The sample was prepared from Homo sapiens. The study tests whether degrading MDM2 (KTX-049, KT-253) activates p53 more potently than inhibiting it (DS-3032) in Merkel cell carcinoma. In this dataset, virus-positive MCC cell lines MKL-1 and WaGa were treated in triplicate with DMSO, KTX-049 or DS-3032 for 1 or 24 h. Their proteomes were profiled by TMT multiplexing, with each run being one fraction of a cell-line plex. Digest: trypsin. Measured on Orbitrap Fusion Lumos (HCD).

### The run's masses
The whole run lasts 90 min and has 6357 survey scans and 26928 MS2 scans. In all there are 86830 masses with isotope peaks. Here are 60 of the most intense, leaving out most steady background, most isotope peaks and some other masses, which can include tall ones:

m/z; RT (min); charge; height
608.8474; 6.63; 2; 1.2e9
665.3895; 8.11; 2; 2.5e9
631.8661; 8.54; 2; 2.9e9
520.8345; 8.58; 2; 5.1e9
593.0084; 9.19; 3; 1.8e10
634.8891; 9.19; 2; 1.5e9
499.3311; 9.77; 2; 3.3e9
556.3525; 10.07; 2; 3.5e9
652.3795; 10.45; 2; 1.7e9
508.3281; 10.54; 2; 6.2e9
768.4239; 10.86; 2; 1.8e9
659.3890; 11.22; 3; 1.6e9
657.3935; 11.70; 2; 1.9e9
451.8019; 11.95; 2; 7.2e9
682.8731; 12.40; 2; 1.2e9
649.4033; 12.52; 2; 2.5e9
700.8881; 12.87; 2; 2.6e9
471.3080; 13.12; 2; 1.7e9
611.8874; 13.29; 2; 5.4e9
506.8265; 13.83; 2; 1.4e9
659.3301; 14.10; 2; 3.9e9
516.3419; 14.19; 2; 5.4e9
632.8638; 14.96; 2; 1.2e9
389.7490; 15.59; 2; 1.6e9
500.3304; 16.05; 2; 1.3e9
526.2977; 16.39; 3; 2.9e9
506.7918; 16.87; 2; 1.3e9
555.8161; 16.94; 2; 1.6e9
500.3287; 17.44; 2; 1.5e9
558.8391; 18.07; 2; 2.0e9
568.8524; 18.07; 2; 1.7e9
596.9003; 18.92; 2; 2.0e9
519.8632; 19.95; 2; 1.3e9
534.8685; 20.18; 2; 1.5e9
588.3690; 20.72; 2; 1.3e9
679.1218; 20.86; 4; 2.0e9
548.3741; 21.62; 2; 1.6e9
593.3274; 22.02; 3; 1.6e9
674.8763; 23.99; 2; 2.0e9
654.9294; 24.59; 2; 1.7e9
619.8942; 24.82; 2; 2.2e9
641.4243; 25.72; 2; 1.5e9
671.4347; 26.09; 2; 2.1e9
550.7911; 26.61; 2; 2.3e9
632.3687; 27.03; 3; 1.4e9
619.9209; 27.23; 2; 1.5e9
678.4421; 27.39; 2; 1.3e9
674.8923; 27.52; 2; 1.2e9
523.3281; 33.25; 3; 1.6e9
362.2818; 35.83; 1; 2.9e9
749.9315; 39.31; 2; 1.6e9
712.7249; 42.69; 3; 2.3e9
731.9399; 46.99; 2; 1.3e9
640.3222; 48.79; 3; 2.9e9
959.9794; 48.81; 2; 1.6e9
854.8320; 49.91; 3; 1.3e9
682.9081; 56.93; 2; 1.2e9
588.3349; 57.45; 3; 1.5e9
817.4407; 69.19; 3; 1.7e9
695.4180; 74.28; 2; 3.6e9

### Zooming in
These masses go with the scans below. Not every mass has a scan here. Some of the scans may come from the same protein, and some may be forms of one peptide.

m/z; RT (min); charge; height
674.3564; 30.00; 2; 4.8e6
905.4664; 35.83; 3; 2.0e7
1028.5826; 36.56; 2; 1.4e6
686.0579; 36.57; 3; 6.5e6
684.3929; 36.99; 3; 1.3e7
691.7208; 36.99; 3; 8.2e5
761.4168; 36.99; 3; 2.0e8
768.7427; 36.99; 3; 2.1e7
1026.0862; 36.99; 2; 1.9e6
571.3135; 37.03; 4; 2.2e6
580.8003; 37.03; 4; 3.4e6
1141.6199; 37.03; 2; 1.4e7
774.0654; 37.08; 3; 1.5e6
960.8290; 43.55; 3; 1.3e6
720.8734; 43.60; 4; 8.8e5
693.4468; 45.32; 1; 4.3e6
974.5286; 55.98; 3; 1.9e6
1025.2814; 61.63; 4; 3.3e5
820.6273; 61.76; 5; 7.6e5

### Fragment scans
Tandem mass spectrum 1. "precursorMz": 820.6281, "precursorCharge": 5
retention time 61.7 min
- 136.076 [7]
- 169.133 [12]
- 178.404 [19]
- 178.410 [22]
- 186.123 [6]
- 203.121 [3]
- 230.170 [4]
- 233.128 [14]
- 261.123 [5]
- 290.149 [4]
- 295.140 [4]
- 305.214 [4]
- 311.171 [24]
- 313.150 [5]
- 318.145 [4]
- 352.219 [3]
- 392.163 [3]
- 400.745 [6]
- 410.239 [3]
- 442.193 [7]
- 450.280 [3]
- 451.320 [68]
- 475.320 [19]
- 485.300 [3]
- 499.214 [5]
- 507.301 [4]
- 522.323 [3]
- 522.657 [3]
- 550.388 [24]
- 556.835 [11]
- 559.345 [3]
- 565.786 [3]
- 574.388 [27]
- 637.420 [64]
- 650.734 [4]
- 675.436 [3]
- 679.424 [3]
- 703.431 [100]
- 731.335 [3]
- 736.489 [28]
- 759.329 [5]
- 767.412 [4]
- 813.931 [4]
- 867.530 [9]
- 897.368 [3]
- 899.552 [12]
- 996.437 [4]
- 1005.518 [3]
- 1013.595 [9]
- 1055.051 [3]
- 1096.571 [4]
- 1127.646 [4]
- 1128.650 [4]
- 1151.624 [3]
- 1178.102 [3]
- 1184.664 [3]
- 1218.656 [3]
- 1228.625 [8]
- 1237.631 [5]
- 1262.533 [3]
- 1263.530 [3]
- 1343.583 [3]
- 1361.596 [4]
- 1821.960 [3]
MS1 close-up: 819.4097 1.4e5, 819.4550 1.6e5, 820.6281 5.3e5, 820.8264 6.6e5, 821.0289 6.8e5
Marked peaks: 451.32 y1 +K(+304.21), 550.39 y2 +V, 637.42 y3 +S, 736.49 y4 +V, 867.53 y5 +M, 1127.65 y7 +PY, 1184.66 y8 +G, 475.32 b2 +(+304.21)-GL, 574.39 b3 +V, 703.43 b4 +E, 899.55 b6 +PV, 1013.60 b7 +N, 1055.05 b18++, 1237.63 b21++ +TYT, 1096.57 b19-H2O++, 1178.10 b20-H2O++, 1228.63 b21-H2O++, 675.44 a4, 233.13 internal-PY-CO, 261.12 internal-PY, 295.14 internal-PSQ-H2O, 311.17 internal-PVN, 313.15 internal-PSQ, 318.15 internal-GPY, 392.16 internal-PYM, 410.24 internal-PVNV, 442.19 internal-PSQE, 499.21 internal-PSQEG, 136.08 Y immonium, 305.21 whole tag, 1128.65 y7 13C
Top hit: (+304.21)-GLVEPVNVVDN(+0.98)GDGTHTVTYTPSQEGPYMVSVK(+304.21) (confidence 50%); else (+304.21)-GLVEPVNVVDNGDGTHTVTYTPSQEGPYMVSVK(+304.21) picked at isotope +1 (confidence 35%)
The extra dalton could be deamidation or an isotope peak.
Source protein: Filamin-B (FLNB, O75369)

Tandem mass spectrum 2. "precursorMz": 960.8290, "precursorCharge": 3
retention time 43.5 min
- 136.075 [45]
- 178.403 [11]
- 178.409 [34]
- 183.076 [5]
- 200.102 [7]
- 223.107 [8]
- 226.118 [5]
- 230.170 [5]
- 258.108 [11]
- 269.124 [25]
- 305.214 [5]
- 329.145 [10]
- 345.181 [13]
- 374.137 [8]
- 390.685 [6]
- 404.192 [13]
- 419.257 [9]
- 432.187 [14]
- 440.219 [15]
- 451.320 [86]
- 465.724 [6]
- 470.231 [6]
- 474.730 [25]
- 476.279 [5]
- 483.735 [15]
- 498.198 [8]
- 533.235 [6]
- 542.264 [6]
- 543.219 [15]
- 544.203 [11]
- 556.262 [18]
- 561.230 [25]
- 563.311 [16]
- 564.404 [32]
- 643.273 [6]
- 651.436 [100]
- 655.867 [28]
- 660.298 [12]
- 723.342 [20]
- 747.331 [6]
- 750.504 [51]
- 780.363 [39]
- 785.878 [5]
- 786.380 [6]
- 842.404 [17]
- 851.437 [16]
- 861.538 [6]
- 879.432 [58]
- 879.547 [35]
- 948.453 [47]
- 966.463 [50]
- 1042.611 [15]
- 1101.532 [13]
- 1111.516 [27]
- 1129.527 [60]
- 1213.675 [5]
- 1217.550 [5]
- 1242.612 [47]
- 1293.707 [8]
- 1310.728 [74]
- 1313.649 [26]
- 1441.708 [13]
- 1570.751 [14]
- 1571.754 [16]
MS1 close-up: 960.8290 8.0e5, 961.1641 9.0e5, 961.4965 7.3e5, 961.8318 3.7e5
Marked peaks: 451.32 y1 +K(+304.21), 564.40 y2 +I, 651.44 y3 +S, 750.50 y4 +V, 879.55 y5 +E, 1042.61 y6 +Y, 1213.68 y8 +GN, 1310.73 y9 +P, 655.87 y9++, 419.26 b1 +(+304.21)-N, 476.28 b2 +G, 563.31 b3 +S, 723.34 b4 +C(+57.02), 780.36 b5 +G, 879.43 b6 +V, 966.46 b7 +S, 1129.53 b8 +Y, 1242.61 b9 +I, 1313.65 b10 +A, 1441.71 b11 +Q, 1570.75 b12 +E, 861.54 y5-H2O, 1293.71 y9-NH3, 948.45 b7-H2O, 1111.52 b8-H2O, 851.44 a6, 1101.53 a8, 200.10 internal-AQ, 258.11 internal-QE, 269.12 internal-PGN, 329.15 internal-AQE, 432.19 internal-PGNY, 561.23 internal-PGNYE, 660.30 internal-PGNYEV, 136.08 Y immonium, 305.21 whole tag, 1571.75 b12 13C
Top hit: (+304.21)-NGSC(+57.02)GVSYIAQEPGNYEVSIK(+304.21) (confidence 99%)
Source protein: Filamin-B (FLNB, O75369)

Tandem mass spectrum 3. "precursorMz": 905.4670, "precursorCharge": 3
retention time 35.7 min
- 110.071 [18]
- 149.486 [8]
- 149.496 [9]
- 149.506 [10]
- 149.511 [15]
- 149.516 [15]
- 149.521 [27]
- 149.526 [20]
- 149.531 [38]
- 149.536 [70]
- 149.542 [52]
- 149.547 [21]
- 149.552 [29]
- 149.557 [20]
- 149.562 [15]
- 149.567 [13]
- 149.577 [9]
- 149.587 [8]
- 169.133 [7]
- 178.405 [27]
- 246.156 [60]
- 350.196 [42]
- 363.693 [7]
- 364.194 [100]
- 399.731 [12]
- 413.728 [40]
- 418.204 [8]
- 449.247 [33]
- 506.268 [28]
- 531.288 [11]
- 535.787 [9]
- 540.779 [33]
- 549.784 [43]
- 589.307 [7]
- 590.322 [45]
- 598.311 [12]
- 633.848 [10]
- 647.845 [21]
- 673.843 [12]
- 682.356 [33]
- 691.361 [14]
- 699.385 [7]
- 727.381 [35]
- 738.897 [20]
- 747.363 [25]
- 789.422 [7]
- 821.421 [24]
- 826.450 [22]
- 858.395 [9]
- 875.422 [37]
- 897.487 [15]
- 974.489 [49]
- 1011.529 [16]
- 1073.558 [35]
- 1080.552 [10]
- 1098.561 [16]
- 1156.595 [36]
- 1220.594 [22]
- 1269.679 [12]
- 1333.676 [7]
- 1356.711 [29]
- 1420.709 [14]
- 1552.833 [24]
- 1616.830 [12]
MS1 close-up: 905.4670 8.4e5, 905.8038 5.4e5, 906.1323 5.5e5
Marked peaks: 246.16 y2 +AR, 418.20 y4 +GD, 531.29 y5 +I, 747.36 y7 +SE, 875.42 y8 +Q, 974.49 y9 +V, 1073.56 y10 +V, 1220.59 y11 +M(+15.99), 1333.68 y12 +I, 1420.71 y13 +S, 1616.83 y15 +PV, 590.32 b3 +(+304.21)-NGN, 727.38 b4 +H, 364.19 b4++, 826.45 b5 +V, 413.73 b5++, 897.49 b6 +A, 449.25 b6++, 1011.53 b7 +N, 506.27 b7++, 1098.56 b8 +S, 549.78 b8++, 598.31 b9++ +P, 647.85 b10++ +V, 691.36 b11++ +S, 821.42 b13++ +IM(+15.99), 858.40 y8-NH3, 1156.60 y11-CH4SO, 1269.68 y12-CH4SO, 1356.71 y13-CH4SO, 1552.83 y15-CH4SO, 1080.55 b8-H2O, 540.78 b8-H2O++, 589.31 b9-H2O++, 682.36 b11-H2O++, 738.90 b12-H2O++, 699.39 a4, 110.07 H immonium
Top hit: (+304.21)-NGNHVANSPVSIM(+15.99)VVQSEIGDAR (confidence 99%)
Source protein: Filamin-B (FLNB, O75369)

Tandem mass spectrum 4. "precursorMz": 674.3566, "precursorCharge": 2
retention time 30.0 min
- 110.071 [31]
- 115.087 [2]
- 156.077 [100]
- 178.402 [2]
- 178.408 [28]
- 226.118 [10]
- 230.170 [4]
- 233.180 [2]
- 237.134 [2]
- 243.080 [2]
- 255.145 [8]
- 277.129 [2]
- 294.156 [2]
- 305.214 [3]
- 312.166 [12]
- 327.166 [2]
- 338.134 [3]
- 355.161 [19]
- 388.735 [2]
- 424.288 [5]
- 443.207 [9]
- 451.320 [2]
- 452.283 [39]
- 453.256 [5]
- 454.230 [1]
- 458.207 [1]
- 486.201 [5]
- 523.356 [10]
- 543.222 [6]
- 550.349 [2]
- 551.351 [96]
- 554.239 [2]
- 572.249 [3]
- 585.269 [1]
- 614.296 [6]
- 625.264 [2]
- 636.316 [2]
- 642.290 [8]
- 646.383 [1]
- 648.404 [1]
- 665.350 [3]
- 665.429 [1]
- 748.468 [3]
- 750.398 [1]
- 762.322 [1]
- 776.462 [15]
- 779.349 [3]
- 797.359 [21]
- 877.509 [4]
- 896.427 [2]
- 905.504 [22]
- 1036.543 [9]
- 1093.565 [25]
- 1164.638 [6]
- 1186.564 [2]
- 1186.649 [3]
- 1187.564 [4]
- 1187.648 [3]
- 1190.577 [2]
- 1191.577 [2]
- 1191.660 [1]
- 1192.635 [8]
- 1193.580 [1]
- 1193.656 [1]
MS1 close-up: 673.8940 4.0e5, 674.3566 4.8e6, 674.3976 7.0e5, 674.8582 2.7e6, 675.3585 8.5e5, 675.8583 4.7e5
Marked peaks: 156.08 y1 +H, 255.15 y2 +V, 312.17 y3 +G, 443.21 y4 +M, 572.25 y5 +E, 797.36 y7 +PQ, 896.43 y8 +V, 452.28 b1 +(+304.21)-F, 551.35 b2 +V, 648.40 b3 +P, 776.46 b4 +Q, 905.50 b5 +E, 1036.54 b6 +M, 1093.57 b7 +G, 1192.64 b8 +V, 237.13 y2-H2O, 294.16 y3-H2O, 554.24 y5-H2O, 779.35 y7-H2O, 424.29 a1, 523.36 a2, 748.47 a4, 877.51 a5, 1164.64 a8, 665.35 p-H2O++, 226.12 internal-PQ, 355.16 internal-PQE, 454.23 internal-VPQE, 486.20 internal-PQEM, 543.22 internal-PQEMG, 642.29 internal-PQEMGV, 110.07 H immonium, 305.21 whole tag
Top hit: (+304.21)-FVPQEMGVH (confidence 99%)
Source protein: Filamin-B (FLNB, O75369)

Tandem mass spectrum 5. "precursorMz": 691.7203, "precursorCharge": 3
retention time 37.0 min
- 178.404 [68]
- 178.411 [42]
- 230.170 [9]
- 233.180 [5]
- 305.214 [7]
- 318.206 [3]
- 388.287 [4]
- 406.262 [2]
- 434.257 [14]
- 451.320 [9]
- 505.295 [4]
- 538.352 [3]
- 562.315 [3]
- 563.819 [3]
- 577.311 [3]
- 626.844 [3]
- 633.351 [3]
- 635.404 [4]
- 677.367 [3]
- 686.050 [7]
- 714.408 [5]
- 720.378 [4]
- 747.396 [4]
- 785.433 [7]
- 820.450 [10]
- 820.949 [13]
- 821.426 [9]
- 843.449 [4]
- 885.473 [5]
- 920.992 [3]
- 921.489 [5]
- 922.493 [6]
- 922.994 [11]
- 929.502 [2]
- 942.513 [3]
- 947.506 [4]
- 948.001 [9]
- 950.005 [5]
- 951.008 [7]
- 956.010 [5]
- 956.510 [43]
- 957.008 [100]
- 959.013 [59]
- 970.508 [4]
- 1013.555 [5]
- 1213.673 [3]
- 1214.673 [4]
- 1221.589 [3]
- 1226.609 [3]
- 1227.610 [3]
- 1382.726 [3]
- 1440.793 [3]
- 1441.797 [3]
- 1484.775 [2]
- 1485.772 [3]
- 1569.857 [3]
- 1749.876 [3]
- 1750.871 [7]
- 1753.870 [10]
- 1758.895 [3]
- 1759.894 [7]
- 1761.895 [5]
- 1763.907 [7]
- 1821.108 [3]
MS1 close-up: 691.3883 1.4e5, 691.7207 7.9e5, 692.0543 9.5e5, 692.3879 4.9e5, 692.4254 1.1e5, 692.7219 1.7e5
Marked peaks: 451.32 y1 +K(+304.21), 538.35 y2 +S, 635.40 y3 +P, 318.21 y3++, 843.45 y5 +E(+21.98)G, 942.51 y6 +V, 1013.56 y7 +A, 563.82 y8++ +I, 1213.67 y9 +S, 1440.79 y12 +GGL, 820.45 y15++ +AGA, 434.26 b1 +(+304.21)-E, 505.30 b2 +A, 562.32 b3 +G, 633.35 b4 +A, 747.40 b6 +GG, 947.51 b8 +LS, 929.50 b8-H2O, 406.26 a1, 686.05 p-NH3+++, 305.21 whole tag, 820.95 y15++ 13C, 1214.67 y9 13C, 1441.80 y12 13C
Top hit: (+304.21)-EAGAGGLSIAVEGPSK(+304.21), carrying a sodium ion in place of a proton (+21.982 Da) at an undetermined site (confidence 90%)
Source protein: Filamin-B (FLNB, O75369) (or a close relative)

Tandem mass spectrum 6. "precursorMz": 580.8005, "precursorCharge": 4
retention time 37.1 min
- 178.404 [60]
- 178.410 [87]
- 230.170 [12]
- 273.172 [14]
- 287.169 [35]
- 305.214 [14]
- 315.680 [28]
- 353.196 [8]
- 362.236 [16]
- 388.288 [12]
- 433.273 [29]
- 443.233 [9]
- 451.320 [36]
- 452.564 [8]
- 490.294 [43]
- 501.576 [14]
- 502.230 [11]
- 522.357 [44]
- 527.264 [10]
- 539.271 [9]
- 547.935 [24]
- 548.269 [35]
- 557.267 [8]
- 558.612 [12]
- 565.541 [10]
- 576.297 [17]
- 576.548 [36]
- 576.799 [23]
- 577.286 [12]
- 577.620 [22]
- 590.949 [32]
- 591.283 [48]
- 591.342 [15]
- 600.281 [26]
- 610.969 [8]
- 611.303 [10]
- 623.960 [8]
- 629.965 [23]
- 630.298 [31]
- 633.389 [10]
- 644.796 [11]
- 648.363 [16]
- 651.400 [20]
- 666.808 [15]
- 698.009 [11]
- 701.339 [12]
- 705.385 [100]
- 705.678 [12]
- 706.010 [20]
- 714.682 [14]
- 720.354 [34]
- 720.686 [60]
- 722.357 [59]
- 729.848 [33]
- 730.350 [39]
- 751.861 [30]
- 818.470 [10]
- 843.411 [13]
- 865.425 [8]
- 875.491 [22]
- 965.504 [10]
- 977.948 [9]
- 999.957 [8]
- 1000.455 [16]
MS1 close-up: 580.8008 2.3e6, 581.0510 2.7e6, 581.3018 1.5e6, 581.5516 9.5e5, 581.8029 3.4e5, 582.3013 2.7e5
Marked peaks: 451.32 y1 +K(+304.21), 522.36 y2 +A, 651.40 y3 +E, 965.50 y6 +GPC(+57.02), 666.81 y9++ +TVE(+37.95), 751.86 y11++ +GL, 865.43 y14++ +GGL, 362.24 b1 +(+304.21)-G, 433.27 b2 +A, 490.29 b3 +G, 591.34 b4 +T, 648.36 b5 +G, 705.39 b6 +G, 818.47 b7 +L, 875.49 b8 +G, 633.39 y3-H2O, 576.30 p-H2O++++, 576.55 p-NH3++++, 305.21 whole tag, 576.80 p-NH3++++ 13C
Top hit: (+304.21)-GAGTGGLGLTVEGPC(+57.02)EAK(+304.21), carrying a calcium ion in place of two protons (+37.947 Da) at an undetermined site (confidence 90%)
Source protein: Filamin-B (FLNB, O75369) (or a close relative)

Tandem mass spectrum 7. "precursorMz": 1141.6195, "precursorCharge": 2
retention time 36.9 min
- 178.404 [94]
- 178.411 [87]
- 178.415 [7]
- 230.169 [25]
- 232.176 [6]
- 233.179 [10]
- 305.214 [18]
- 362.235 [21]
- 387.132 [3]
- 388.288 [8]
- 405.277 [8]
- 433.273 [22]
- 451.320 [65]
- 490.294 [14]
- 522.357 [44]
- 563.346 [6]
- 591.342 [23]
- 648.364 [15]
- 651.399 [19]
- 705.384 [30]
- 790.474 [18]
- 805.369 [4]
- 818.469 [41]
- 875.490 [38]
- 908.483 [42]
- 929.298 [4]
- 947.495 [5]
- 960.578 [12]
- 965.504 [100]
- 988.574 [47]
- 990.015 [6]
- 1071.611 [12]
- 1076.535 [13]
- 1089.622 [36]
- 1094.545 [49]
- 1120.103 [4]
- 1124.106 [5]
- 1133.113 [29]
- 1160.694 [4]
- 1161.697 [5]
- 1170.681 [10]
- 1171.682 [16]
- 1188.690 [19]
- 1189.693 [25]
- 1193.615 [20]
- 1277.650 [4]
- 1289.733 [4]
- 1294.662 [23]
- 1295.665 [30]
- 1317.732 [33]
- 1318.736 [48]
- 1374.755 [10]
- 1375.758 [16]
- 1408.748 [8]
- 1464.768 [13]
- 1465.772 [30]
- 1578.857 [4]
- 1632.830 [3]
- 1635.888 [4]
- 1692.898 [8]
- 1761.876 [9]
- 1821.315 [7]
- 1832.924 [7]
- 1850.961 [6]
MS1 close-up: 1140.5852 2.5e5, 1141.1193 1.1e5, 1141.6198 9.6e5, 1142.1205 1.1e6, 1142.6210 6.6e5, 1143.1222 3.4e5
Against scan 6, the neutral mass is about 37.95 Da lighter. The peaks in common include that scan's b5, b6, b7, b8, y1, y2, y3 and y6.
Marked peaks: 451.32 y1 +K(+304.21), 522.36 y2 +A, 651.40 y3 +E, 908.48 y5 +PC(+57.02), 965.50 y6 +G, 1094.55 y7 +E, 1193.62 y8 +V, 1294.66 y9 +T, 1464.77 y11 +GL, 362.24 b1 +(+304.21)-G, 433.27 b2 +A, 490.29 b3 +G, 591.34 b4 +T, 648.36 b5 +G, 705.38 b6 +G, 818.47 b7 +L, 875.49 b8 +G, 988.57 b9 +L, 1089.62 b10 +T, 1188.69 b11 +V, 1317.73 b12 +E, 1374.76 b13 +G, 947.50 y6-H2O, 1076.54 y7-H2O, 1832.92 y16-NH3, 1071.61 b10-H2O, 1170.68 b11-H2O, 405.28 a2, 563.35 a4, 790.47 a7, 960.58 a9, 1160.69 a11, 1289.73 a12, 1133.11 p-NH3++, 387.13 internal-PC(+57.02)E, 305.21 whole tag, 1161.70 a11 13C, 1189.69 b11 13C, 1295.67 y9 13C, 1318.74 b12 13C, 1375.76 b13 13C
Top hit: (+304.21)-GAGTGGLGLTVEGPC(+57.02)EAK(+304.21) (confidence 99%)
Source protein: Filamin-B (FLNB, O75369) (or a close relative)

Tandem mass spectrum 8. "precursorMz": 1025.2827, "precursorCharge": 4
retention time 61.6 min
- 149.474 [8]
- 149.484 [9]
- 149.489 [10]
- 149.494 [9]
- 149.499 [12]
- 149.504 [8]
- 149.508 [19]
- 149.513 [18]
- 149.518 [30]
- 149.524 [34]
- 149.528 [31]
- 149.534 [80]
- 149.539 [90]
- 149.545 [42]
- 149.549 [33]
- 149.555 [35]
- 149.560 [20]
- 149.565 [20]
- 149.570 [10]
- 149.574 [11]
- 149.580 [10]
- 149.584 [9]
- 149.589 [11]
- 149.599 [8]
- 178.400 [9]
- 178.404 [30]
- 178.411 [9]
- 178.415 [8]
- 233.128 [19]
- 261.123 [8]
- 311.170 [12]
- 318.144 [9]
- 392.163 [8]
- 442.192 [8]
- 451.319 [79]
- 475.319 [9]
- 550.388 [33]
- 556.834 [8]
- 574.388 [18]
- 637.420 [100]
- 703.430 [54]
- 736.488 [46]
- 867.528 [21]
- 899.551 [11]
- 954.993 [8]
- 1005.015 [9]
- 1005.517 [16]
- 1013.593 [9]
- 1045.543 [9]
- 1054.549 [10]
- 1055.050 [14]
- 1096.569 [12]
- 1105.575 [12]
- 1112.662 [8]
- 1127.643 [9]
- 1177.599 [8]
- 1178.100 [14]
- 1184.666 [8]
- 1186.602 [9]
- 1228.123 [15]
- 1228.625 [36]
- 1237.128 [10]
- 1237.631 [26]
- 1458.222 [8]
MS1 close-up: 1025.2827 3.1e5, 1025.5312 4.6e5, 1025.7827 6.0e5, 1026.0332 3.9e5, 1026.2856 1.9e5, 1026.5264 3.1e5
Marked peaks: 451.32 y1 +K(+304.21), 550.39 y2 +V, 637.42 y3 +S, 736.49 y4 +V, 867.53 y5 +M, 1127.64 y7 +PY, 1184.67 y8 +G, 1045.54 y16++, 475.32 b2 +(+304.21)-GL, 574.39 b3 +V, 703.43 b4 +E, 899.55 b6 +PV, 1013.59 b7 +N, 1112.66 b8 +V, 1005.02 b17++, 1054.55 b18++ +V, 1186.60 b20++ +TY, 1237.13 b21++ +T, 1096.57 b19-NH3++, 1177.60 b20-H2O++, 1178.10 b20-NH3++, 1228.12 b21-H2O++, 1228.63 b21-NH3++, 233.13 internal-PY-CO, 261.12 internal-PY, 311.17 internal-PVN, 318.14 internal-GPY, 392.16 internal-PYM, 442.19 internal-PSQE, 1005.52 b17++ 13C, 1055.05 b18++ 13C, 1237.63 b21++ 13C
Top hit: (+304.21)-GLVEPVNVVDNGDGTHTVTYTPSQEGPYMVSVK(+304.21) (confidence 99%)
Source protein: Filamin-B (FLNB, O75369)

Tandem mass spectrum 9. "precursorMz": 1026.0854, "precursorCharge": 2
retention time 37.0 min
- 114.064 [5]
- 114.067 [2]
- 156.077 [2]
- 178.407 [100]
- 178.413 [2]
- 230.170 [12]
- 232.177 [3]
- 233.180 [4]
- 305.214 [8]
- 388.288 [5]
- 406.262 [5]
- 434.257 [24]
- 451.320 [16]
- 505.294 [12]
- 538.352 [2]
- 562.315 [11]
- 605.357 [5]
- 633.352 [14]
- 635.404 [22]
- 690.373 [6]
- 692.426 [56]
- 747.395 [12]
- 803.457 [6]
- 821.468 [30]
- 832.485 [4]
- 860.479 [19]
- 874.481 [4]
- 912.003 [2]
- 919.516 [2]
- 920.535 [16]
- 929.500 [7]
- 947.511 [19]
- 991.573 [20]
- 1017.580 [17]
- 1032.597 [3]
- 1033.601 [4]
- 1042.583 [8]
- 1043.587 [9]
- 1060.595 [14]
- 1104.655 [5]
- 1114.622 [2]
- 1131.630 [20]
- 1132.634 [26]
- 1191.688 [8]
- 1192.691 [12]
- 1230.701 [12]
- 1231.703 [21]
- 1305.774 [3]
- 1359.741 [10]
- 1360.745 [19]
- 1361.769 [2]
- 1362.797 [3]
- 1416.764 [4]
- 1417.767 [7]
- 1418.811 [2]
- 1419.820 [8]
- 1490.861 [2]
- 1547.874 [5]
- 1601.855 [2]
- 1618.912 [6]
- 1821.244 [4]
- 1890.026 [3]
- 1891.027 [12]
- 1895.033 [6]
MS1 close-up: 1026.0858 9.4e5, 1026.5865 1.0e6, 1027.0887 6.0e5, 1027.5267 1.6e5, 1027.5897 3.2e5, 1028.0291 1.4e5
Compared with scan 5, the neutral mass is about 21.98 Da lighter. Recurring here: that scan's b2, b3, b4, b6, b8, y1, y2 and y3. Shifted by that mass: that scan's y5 to 821.47, y6 to 920.54, y7 to 991.57, y9 to 1191.69, y12 to 1418.81.
Marked peaks: 451.32 y1 +K(+304.21), 538.35 y2 +S, 635.40 y3 +P, 692.43 y4 +G, 821.47 y5 +E, 920.54 y6 +V, 991.57 y7 +A, 1104.66 y8 +I, 1191.69 y9 +S, 1418.81 y12 +GGL, 434.26 b1 +(+304.21)-E, 505.29 b2 +A, 562.32 b3 +G, 633.35 b4 +A, 690.37 b5 +G, 747.40 b6 +G, 860.48 b7 +L, 947.51 b8 +S, 1060.60 b9 +I, 1131.63 b10 +A, 1230.70 b11 +V, 1359.74 b12 +E, 1416.76 b13 +G, 803.46 y5-H2O, 929.50 b8-H2O, 1042.58 b9-H2O, 406.26 a1, 605.36 a4, 832.49 a7, 919.52 a8, 1032.60 a9, 1017.58 p-NH3++, 305.21 whole tag, 1033.60 a9 13C, 1043.59 b9-H2O 13C, 1132.63 b10 13C
Top hit: (+304.21)-EAGAGGLSIAVEGPSK(+304.21) (confidence 99%)
Source protein: Filamin-B (FLNB, O75369) (or a close relative)

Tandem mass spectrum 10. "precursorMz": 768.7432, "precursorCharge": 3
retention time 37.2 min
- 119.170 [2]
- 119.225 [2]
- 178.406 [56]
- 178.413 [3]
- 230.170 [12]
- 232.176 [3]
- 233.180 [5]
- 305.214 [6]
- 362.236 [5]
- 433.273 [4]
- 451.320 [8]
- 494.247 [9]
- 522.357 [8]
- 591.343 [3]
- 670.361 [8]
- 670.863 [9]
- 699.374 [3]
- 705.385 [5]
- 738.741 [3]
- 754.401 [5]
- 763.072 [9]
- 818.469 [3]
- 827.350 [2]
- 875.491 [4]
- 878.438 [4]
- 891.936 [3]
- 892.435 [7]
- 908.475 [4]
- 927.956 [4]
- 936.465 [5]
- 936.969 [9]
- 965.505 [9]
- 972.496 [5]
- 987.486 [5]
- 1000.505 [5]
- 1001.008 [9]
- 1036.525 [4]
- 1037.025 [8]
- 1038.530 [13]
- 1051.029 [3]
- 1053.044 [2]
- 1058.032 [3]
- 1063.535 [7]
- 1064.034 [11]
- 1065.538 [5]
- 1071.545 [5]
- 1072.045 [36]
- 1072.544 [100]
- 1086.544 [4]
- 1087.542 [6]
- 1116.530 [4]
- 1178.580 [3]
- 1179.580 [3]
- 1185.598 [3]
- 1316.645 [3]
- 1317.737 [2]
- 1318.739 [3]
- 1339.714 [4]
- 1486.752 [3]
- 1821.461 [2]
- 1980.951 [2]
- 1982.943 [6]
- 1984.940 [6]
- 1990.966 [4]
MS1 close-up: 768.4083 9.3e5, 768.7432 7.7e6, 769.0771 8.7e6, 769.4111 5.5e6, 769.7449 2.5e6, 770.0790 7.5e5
Relative to scan 7, the neutral mass is about 21.98 Da heavier. The peaks in common include that scan's b4, b6, b7, b8, y1, y2, y5 and y6. Shifted by that mass: scan 7's b12 to 1339.71, y7 to 1116.53, y9 to 1316.65, y11 to 1486.75.
Marked peaks: 451.32 y1 +K(+304.21), 522.36 y2 +A, 908.48 y5 +PC(+57.02)E, 965.51 y6 +G, 1116.53 y7 +E(+21.98), 1316.65 y9 +TV, 1486.75 y11 +GL, 362.24 b1 +(+304.21)-G, 433.27 b2 +A, 591.34 b4 +GT, 705.39 b6 +GG, 818.47 b7 +L, 875.49 b8 +G, 1339.71 b12, 927.96 y16-NH3++, 763.07 p-NH3+++, 305.21 whole tag
Top hit: (+304.21)-GAGTGGLGLTVEGPC(+57.02)EAK(+304.21) with a sodium ion in place of a proton (+21.982 Da) (unlocalised) (confidence 90%)
Source protein: Filamin-B (FLNB, O75369) (or a close relative)

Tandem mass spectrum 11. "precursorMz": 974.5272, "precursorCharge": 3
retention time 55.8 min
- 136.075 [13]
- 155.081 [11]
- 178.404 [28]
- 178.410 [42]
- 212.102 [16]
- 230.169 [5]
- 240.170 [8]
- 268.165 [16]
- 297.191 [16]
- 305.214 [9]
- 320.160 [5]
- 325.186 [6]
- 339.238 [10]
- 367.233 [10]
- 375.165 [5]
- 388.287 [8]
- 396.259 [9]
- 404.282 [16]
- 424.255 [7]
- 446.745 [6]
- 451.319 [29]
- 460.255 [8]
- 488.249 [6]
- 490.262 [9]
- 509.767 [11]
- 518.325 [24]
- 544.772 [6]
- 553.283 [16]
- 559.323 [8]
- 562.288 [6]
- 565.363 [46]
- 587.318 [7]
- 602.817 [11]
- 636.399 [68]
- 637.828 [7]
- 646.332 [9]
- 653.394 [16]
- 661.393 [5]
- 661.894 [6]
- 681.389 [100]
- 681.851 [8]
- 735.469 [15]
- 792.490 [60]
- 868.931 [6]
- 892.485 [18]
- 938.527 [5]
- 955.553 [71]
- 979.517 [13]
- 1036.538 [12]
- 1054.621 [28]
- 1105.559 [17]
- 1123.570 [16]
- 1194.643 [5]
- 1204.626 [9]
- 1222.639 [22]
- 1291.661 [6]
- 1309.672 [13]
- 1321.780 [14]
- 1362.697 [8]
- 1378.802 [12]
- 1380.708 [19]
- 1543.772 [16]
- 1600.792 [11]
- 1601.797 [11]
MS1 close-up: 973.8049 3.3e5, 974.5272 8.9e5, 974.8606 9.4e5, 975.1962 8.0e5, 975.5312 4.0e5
Marked peaks: 451.32 y1 +K(+304.21), 565.36 y2 +N, 636.40 y3 +A, 735.47 y4 +V, 792.49 y5 +G, 955.55 y6 +Y, 1054.62 y7 +V, 1321.78 y10 +PGL, 661.39 y10++, 1378.80 y11 +G, 404.28 b1 +(+304.21)-V, 518.33 b2 +N, 681.39 b3 +Y, 892.49 b5 +PN, 979.52 b6 +S, 1036.54 b7 +G, 1123.57 b8 +S, 1222.64 b9 +V, 1309.67 b10 +S, 1380.71 b11 +A, 1543.77 b12 +Y, 1600.79 b13 +G, 938.53 y6-NH3, 1105.56 b8-H2O, 1204.63 b9-H2O, 1291.66 b10-H2O, 1362.70 b11-H2O, 653.39 a3, 1194.64 a9, 155.08 internal-GP, 212.10 internal-PN, 268.17 internal-PGL, 320.16 internal-VYG, 325.19 internal-GPGL, 367.23 internal-PGLV, 375.17 internal-NYP, 587.32 internal-PGLVYG, 136.08 Y immonium, 305.21 whole tag, 661.89 y10++ 13C, 1601.80 b13 13C
Top hit: (+304.21)-VNYPNSGSVSAYGPGLVYGVANK(+304.21) (confidence 99%)
Source protein: Filamin-B (FLNB, O75369)

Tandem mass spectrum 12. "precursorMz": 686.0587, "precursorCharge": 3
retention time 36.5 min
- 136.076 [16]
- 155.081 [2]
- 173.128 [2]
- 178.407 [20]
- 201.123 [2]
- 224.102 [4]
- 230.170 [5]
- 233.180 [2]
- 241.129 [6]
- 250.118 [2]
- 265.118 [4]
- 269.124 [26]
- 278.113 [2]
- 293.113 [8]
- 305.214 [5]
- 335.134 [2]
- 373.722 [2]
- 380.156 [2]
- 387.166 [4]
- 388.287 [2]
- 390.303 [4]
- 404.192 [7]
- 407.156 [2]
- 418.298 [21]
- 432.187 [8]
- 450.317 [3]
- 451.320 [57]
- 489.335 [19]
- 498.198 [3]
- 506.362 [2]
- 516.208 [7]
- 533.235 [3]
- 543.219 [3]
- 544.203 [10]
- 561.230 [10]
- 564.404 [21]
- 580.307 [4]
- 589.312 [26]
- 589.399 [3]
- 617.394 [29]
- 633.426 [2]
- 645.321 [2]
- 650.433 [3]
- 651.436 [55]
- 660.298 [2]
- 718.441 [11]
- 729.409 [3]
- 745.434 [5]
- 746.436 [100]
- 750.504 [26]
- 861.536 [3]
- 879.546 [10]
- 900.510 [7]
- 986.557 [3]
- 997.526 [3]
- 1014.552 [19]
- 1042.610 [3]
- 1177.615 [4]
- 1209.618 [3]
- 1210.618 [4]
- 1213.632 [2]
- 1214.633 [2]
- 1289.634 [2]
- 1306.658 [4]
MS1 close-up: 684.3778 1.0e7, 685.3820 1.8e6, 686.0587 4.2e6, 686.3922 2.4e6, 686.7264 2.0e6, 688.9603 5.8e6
Compared with scan 2, the neutral mass is about 824.31 Da lighter. The peaks in common include scan 2's y1, y2, y3, y4, y5 and y6. Moved by the same mass: scan 2's b9 to 418.30 (b1 here), b10 to 489.34 (b2 here), b11 to 617.39 (b3 here), b12 to 746.44 (b4 here).
Marked peaks: 451.32 y1 +K(+304.21), 564.40 y2 +I, 651.44 y3 +S, 750.50 y4 +V, 879.55 y5 +E, 1042.61 y6 +Y, 418.30 b1 +(+304.21)-I, 489.34 b2 +A, 617.39 b3 +Q, 746.44 b4 +E, 900.51 b6 +PG, 1014.55 b7 +N, 1177.62 b8 +Y, 1306.66 b9 +E, 633.43 y3-H2O, 861.54 y5-H2O, 729.41 b4-NH3, 997.53 b7-NH3, 1289.63 b9-NH3, 390.30 a1, 589.40 a3, 718.44 a4, 986.56 a7, 155.08 internal-PG, 173.13 internal-SI-CO, 201.12 internal-SI, 250.12 internal-NY-CO, 265.12 internal-YE-CO, 269.12 internal-PGN, 278.11 internal-NY, 293.11 internal-YE, 335.13 internal-GNY, 407.16 internal-NYE, 432.19 internal-PGNY, 561.23 internal-PGNYE, 660.30 internal-PGNYEV, 136.08 Y immonium, 305.21 whole tag
Top hit: (+304.21)-IAQEPGNYEVSIK(+304.21) (confidence 99%)
Source protein: Filamin-B (FLNB, O75369)

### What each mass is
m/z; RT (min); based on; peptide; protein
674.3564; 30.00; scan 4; (+304.21)-FVPQEMGVH; FLNB
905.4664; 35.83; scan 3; (+304.21)-NGNHVANSPVSIM(+15.99)VVQSEIGDAR; FLNB
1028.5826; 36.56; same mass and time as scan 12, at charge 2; (+304.21)-IAQEPGNYEVSIK(+304.21); FLNB
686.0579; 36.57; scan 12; (+304.21)-IAQEPGNYEVSIK(+304.21); FLNB
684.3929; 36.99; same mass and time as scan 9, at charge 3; (+304.21)-EAGAGGLSIAVEGPSK(+304.21); FLNB (or a close relative)
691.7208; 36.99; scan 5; (+304.21)-EAGAGGLSIAVEGPSK(+304.21) plus a sodium ion in place of a proton (+21.982 Da), site not determined; FLNB (or a close relative)
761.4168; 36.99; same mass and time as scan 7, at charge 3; (+304.21)-GAGTGGLGLTVEGPC(+57.02)EAK(+304.21); FLNB (or a close relative)
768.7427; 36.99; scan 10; (+304.21)-GAGTGGLGLTVEGPC(+57.02)EAK(+304.21) and a sodium ion in place of a proton (+21.982 Da), position not fixed by the fragments; FLNB (or a close relative)
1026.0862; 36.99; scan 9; (+304.21)-EAGAGGLSIAVEGPSK(+304.21); FLNB (or a close relative)
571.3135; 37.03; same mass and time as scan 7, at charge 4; (+304.21)-GAGTGGLGLTVEGPC(+57.02)EAK(+304.21); FLNB (or a close relative)
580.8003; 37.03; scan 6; (+304.21)-GAGTGGLGLTVEGPC(+57.02)EAK(+304.21) and a calcium ion in place of two protons (+37.947 Da), position not fixed by the fragments; FLNB (or a close relative)
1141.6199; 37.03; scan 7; (+304.21)-GAGTGGLGLTVEGPC(+57.02)EAK(+304.21); FLNB (or a close relative)
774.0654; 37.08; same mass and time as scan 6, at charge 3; (+304.21)-GAGTGGLGLTVEGPC(+57.02)EAK(+304.21) with a calcium ion in place of two protons (+37.947 Da) (unlocalised); FLNB (or a close relative)
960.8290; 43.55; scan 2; (+304.21)-NGSC(+57.02)GVSYIAQEPGNYEVSIK(+304.21); FLNB
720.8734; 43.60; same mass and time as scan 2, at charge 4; (+304.21)-NGSC(+57.02)GVSYIAQEPGNYEVSIK(+304.21); FLNB
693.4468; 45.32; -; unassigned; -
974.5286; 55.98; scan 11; (+304.21)-VNYPNSGSVSAYGPGLVYGVANK(+304.21); FLNB
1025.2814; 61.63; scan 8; (+304.21)-GLVEPVNVVDNGDGTHTVTYTPSQEGPYMVSVK(+304.21); FLNB
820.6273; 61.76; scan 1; (+304.21)-GLVEPVNVVDN(+0.98)GDGTHTVTYTPSQEGPYMVSVK(+304.21) (uncertain); FLNB

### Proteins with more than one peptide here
- Scans 1, 2, 3, 4, 5, 6, 7, 8, 9, 10, 11 and 12: 8 peptides of Filamin-B (FLNB, O75369). These scans cover residues 1067-1084, 1464-1496, 1816-1838, 1981-2003, 2157-2165, 2220-2235 and 2245-2265 of its 2602 residues. 2 of the peptides could also come from a close relative.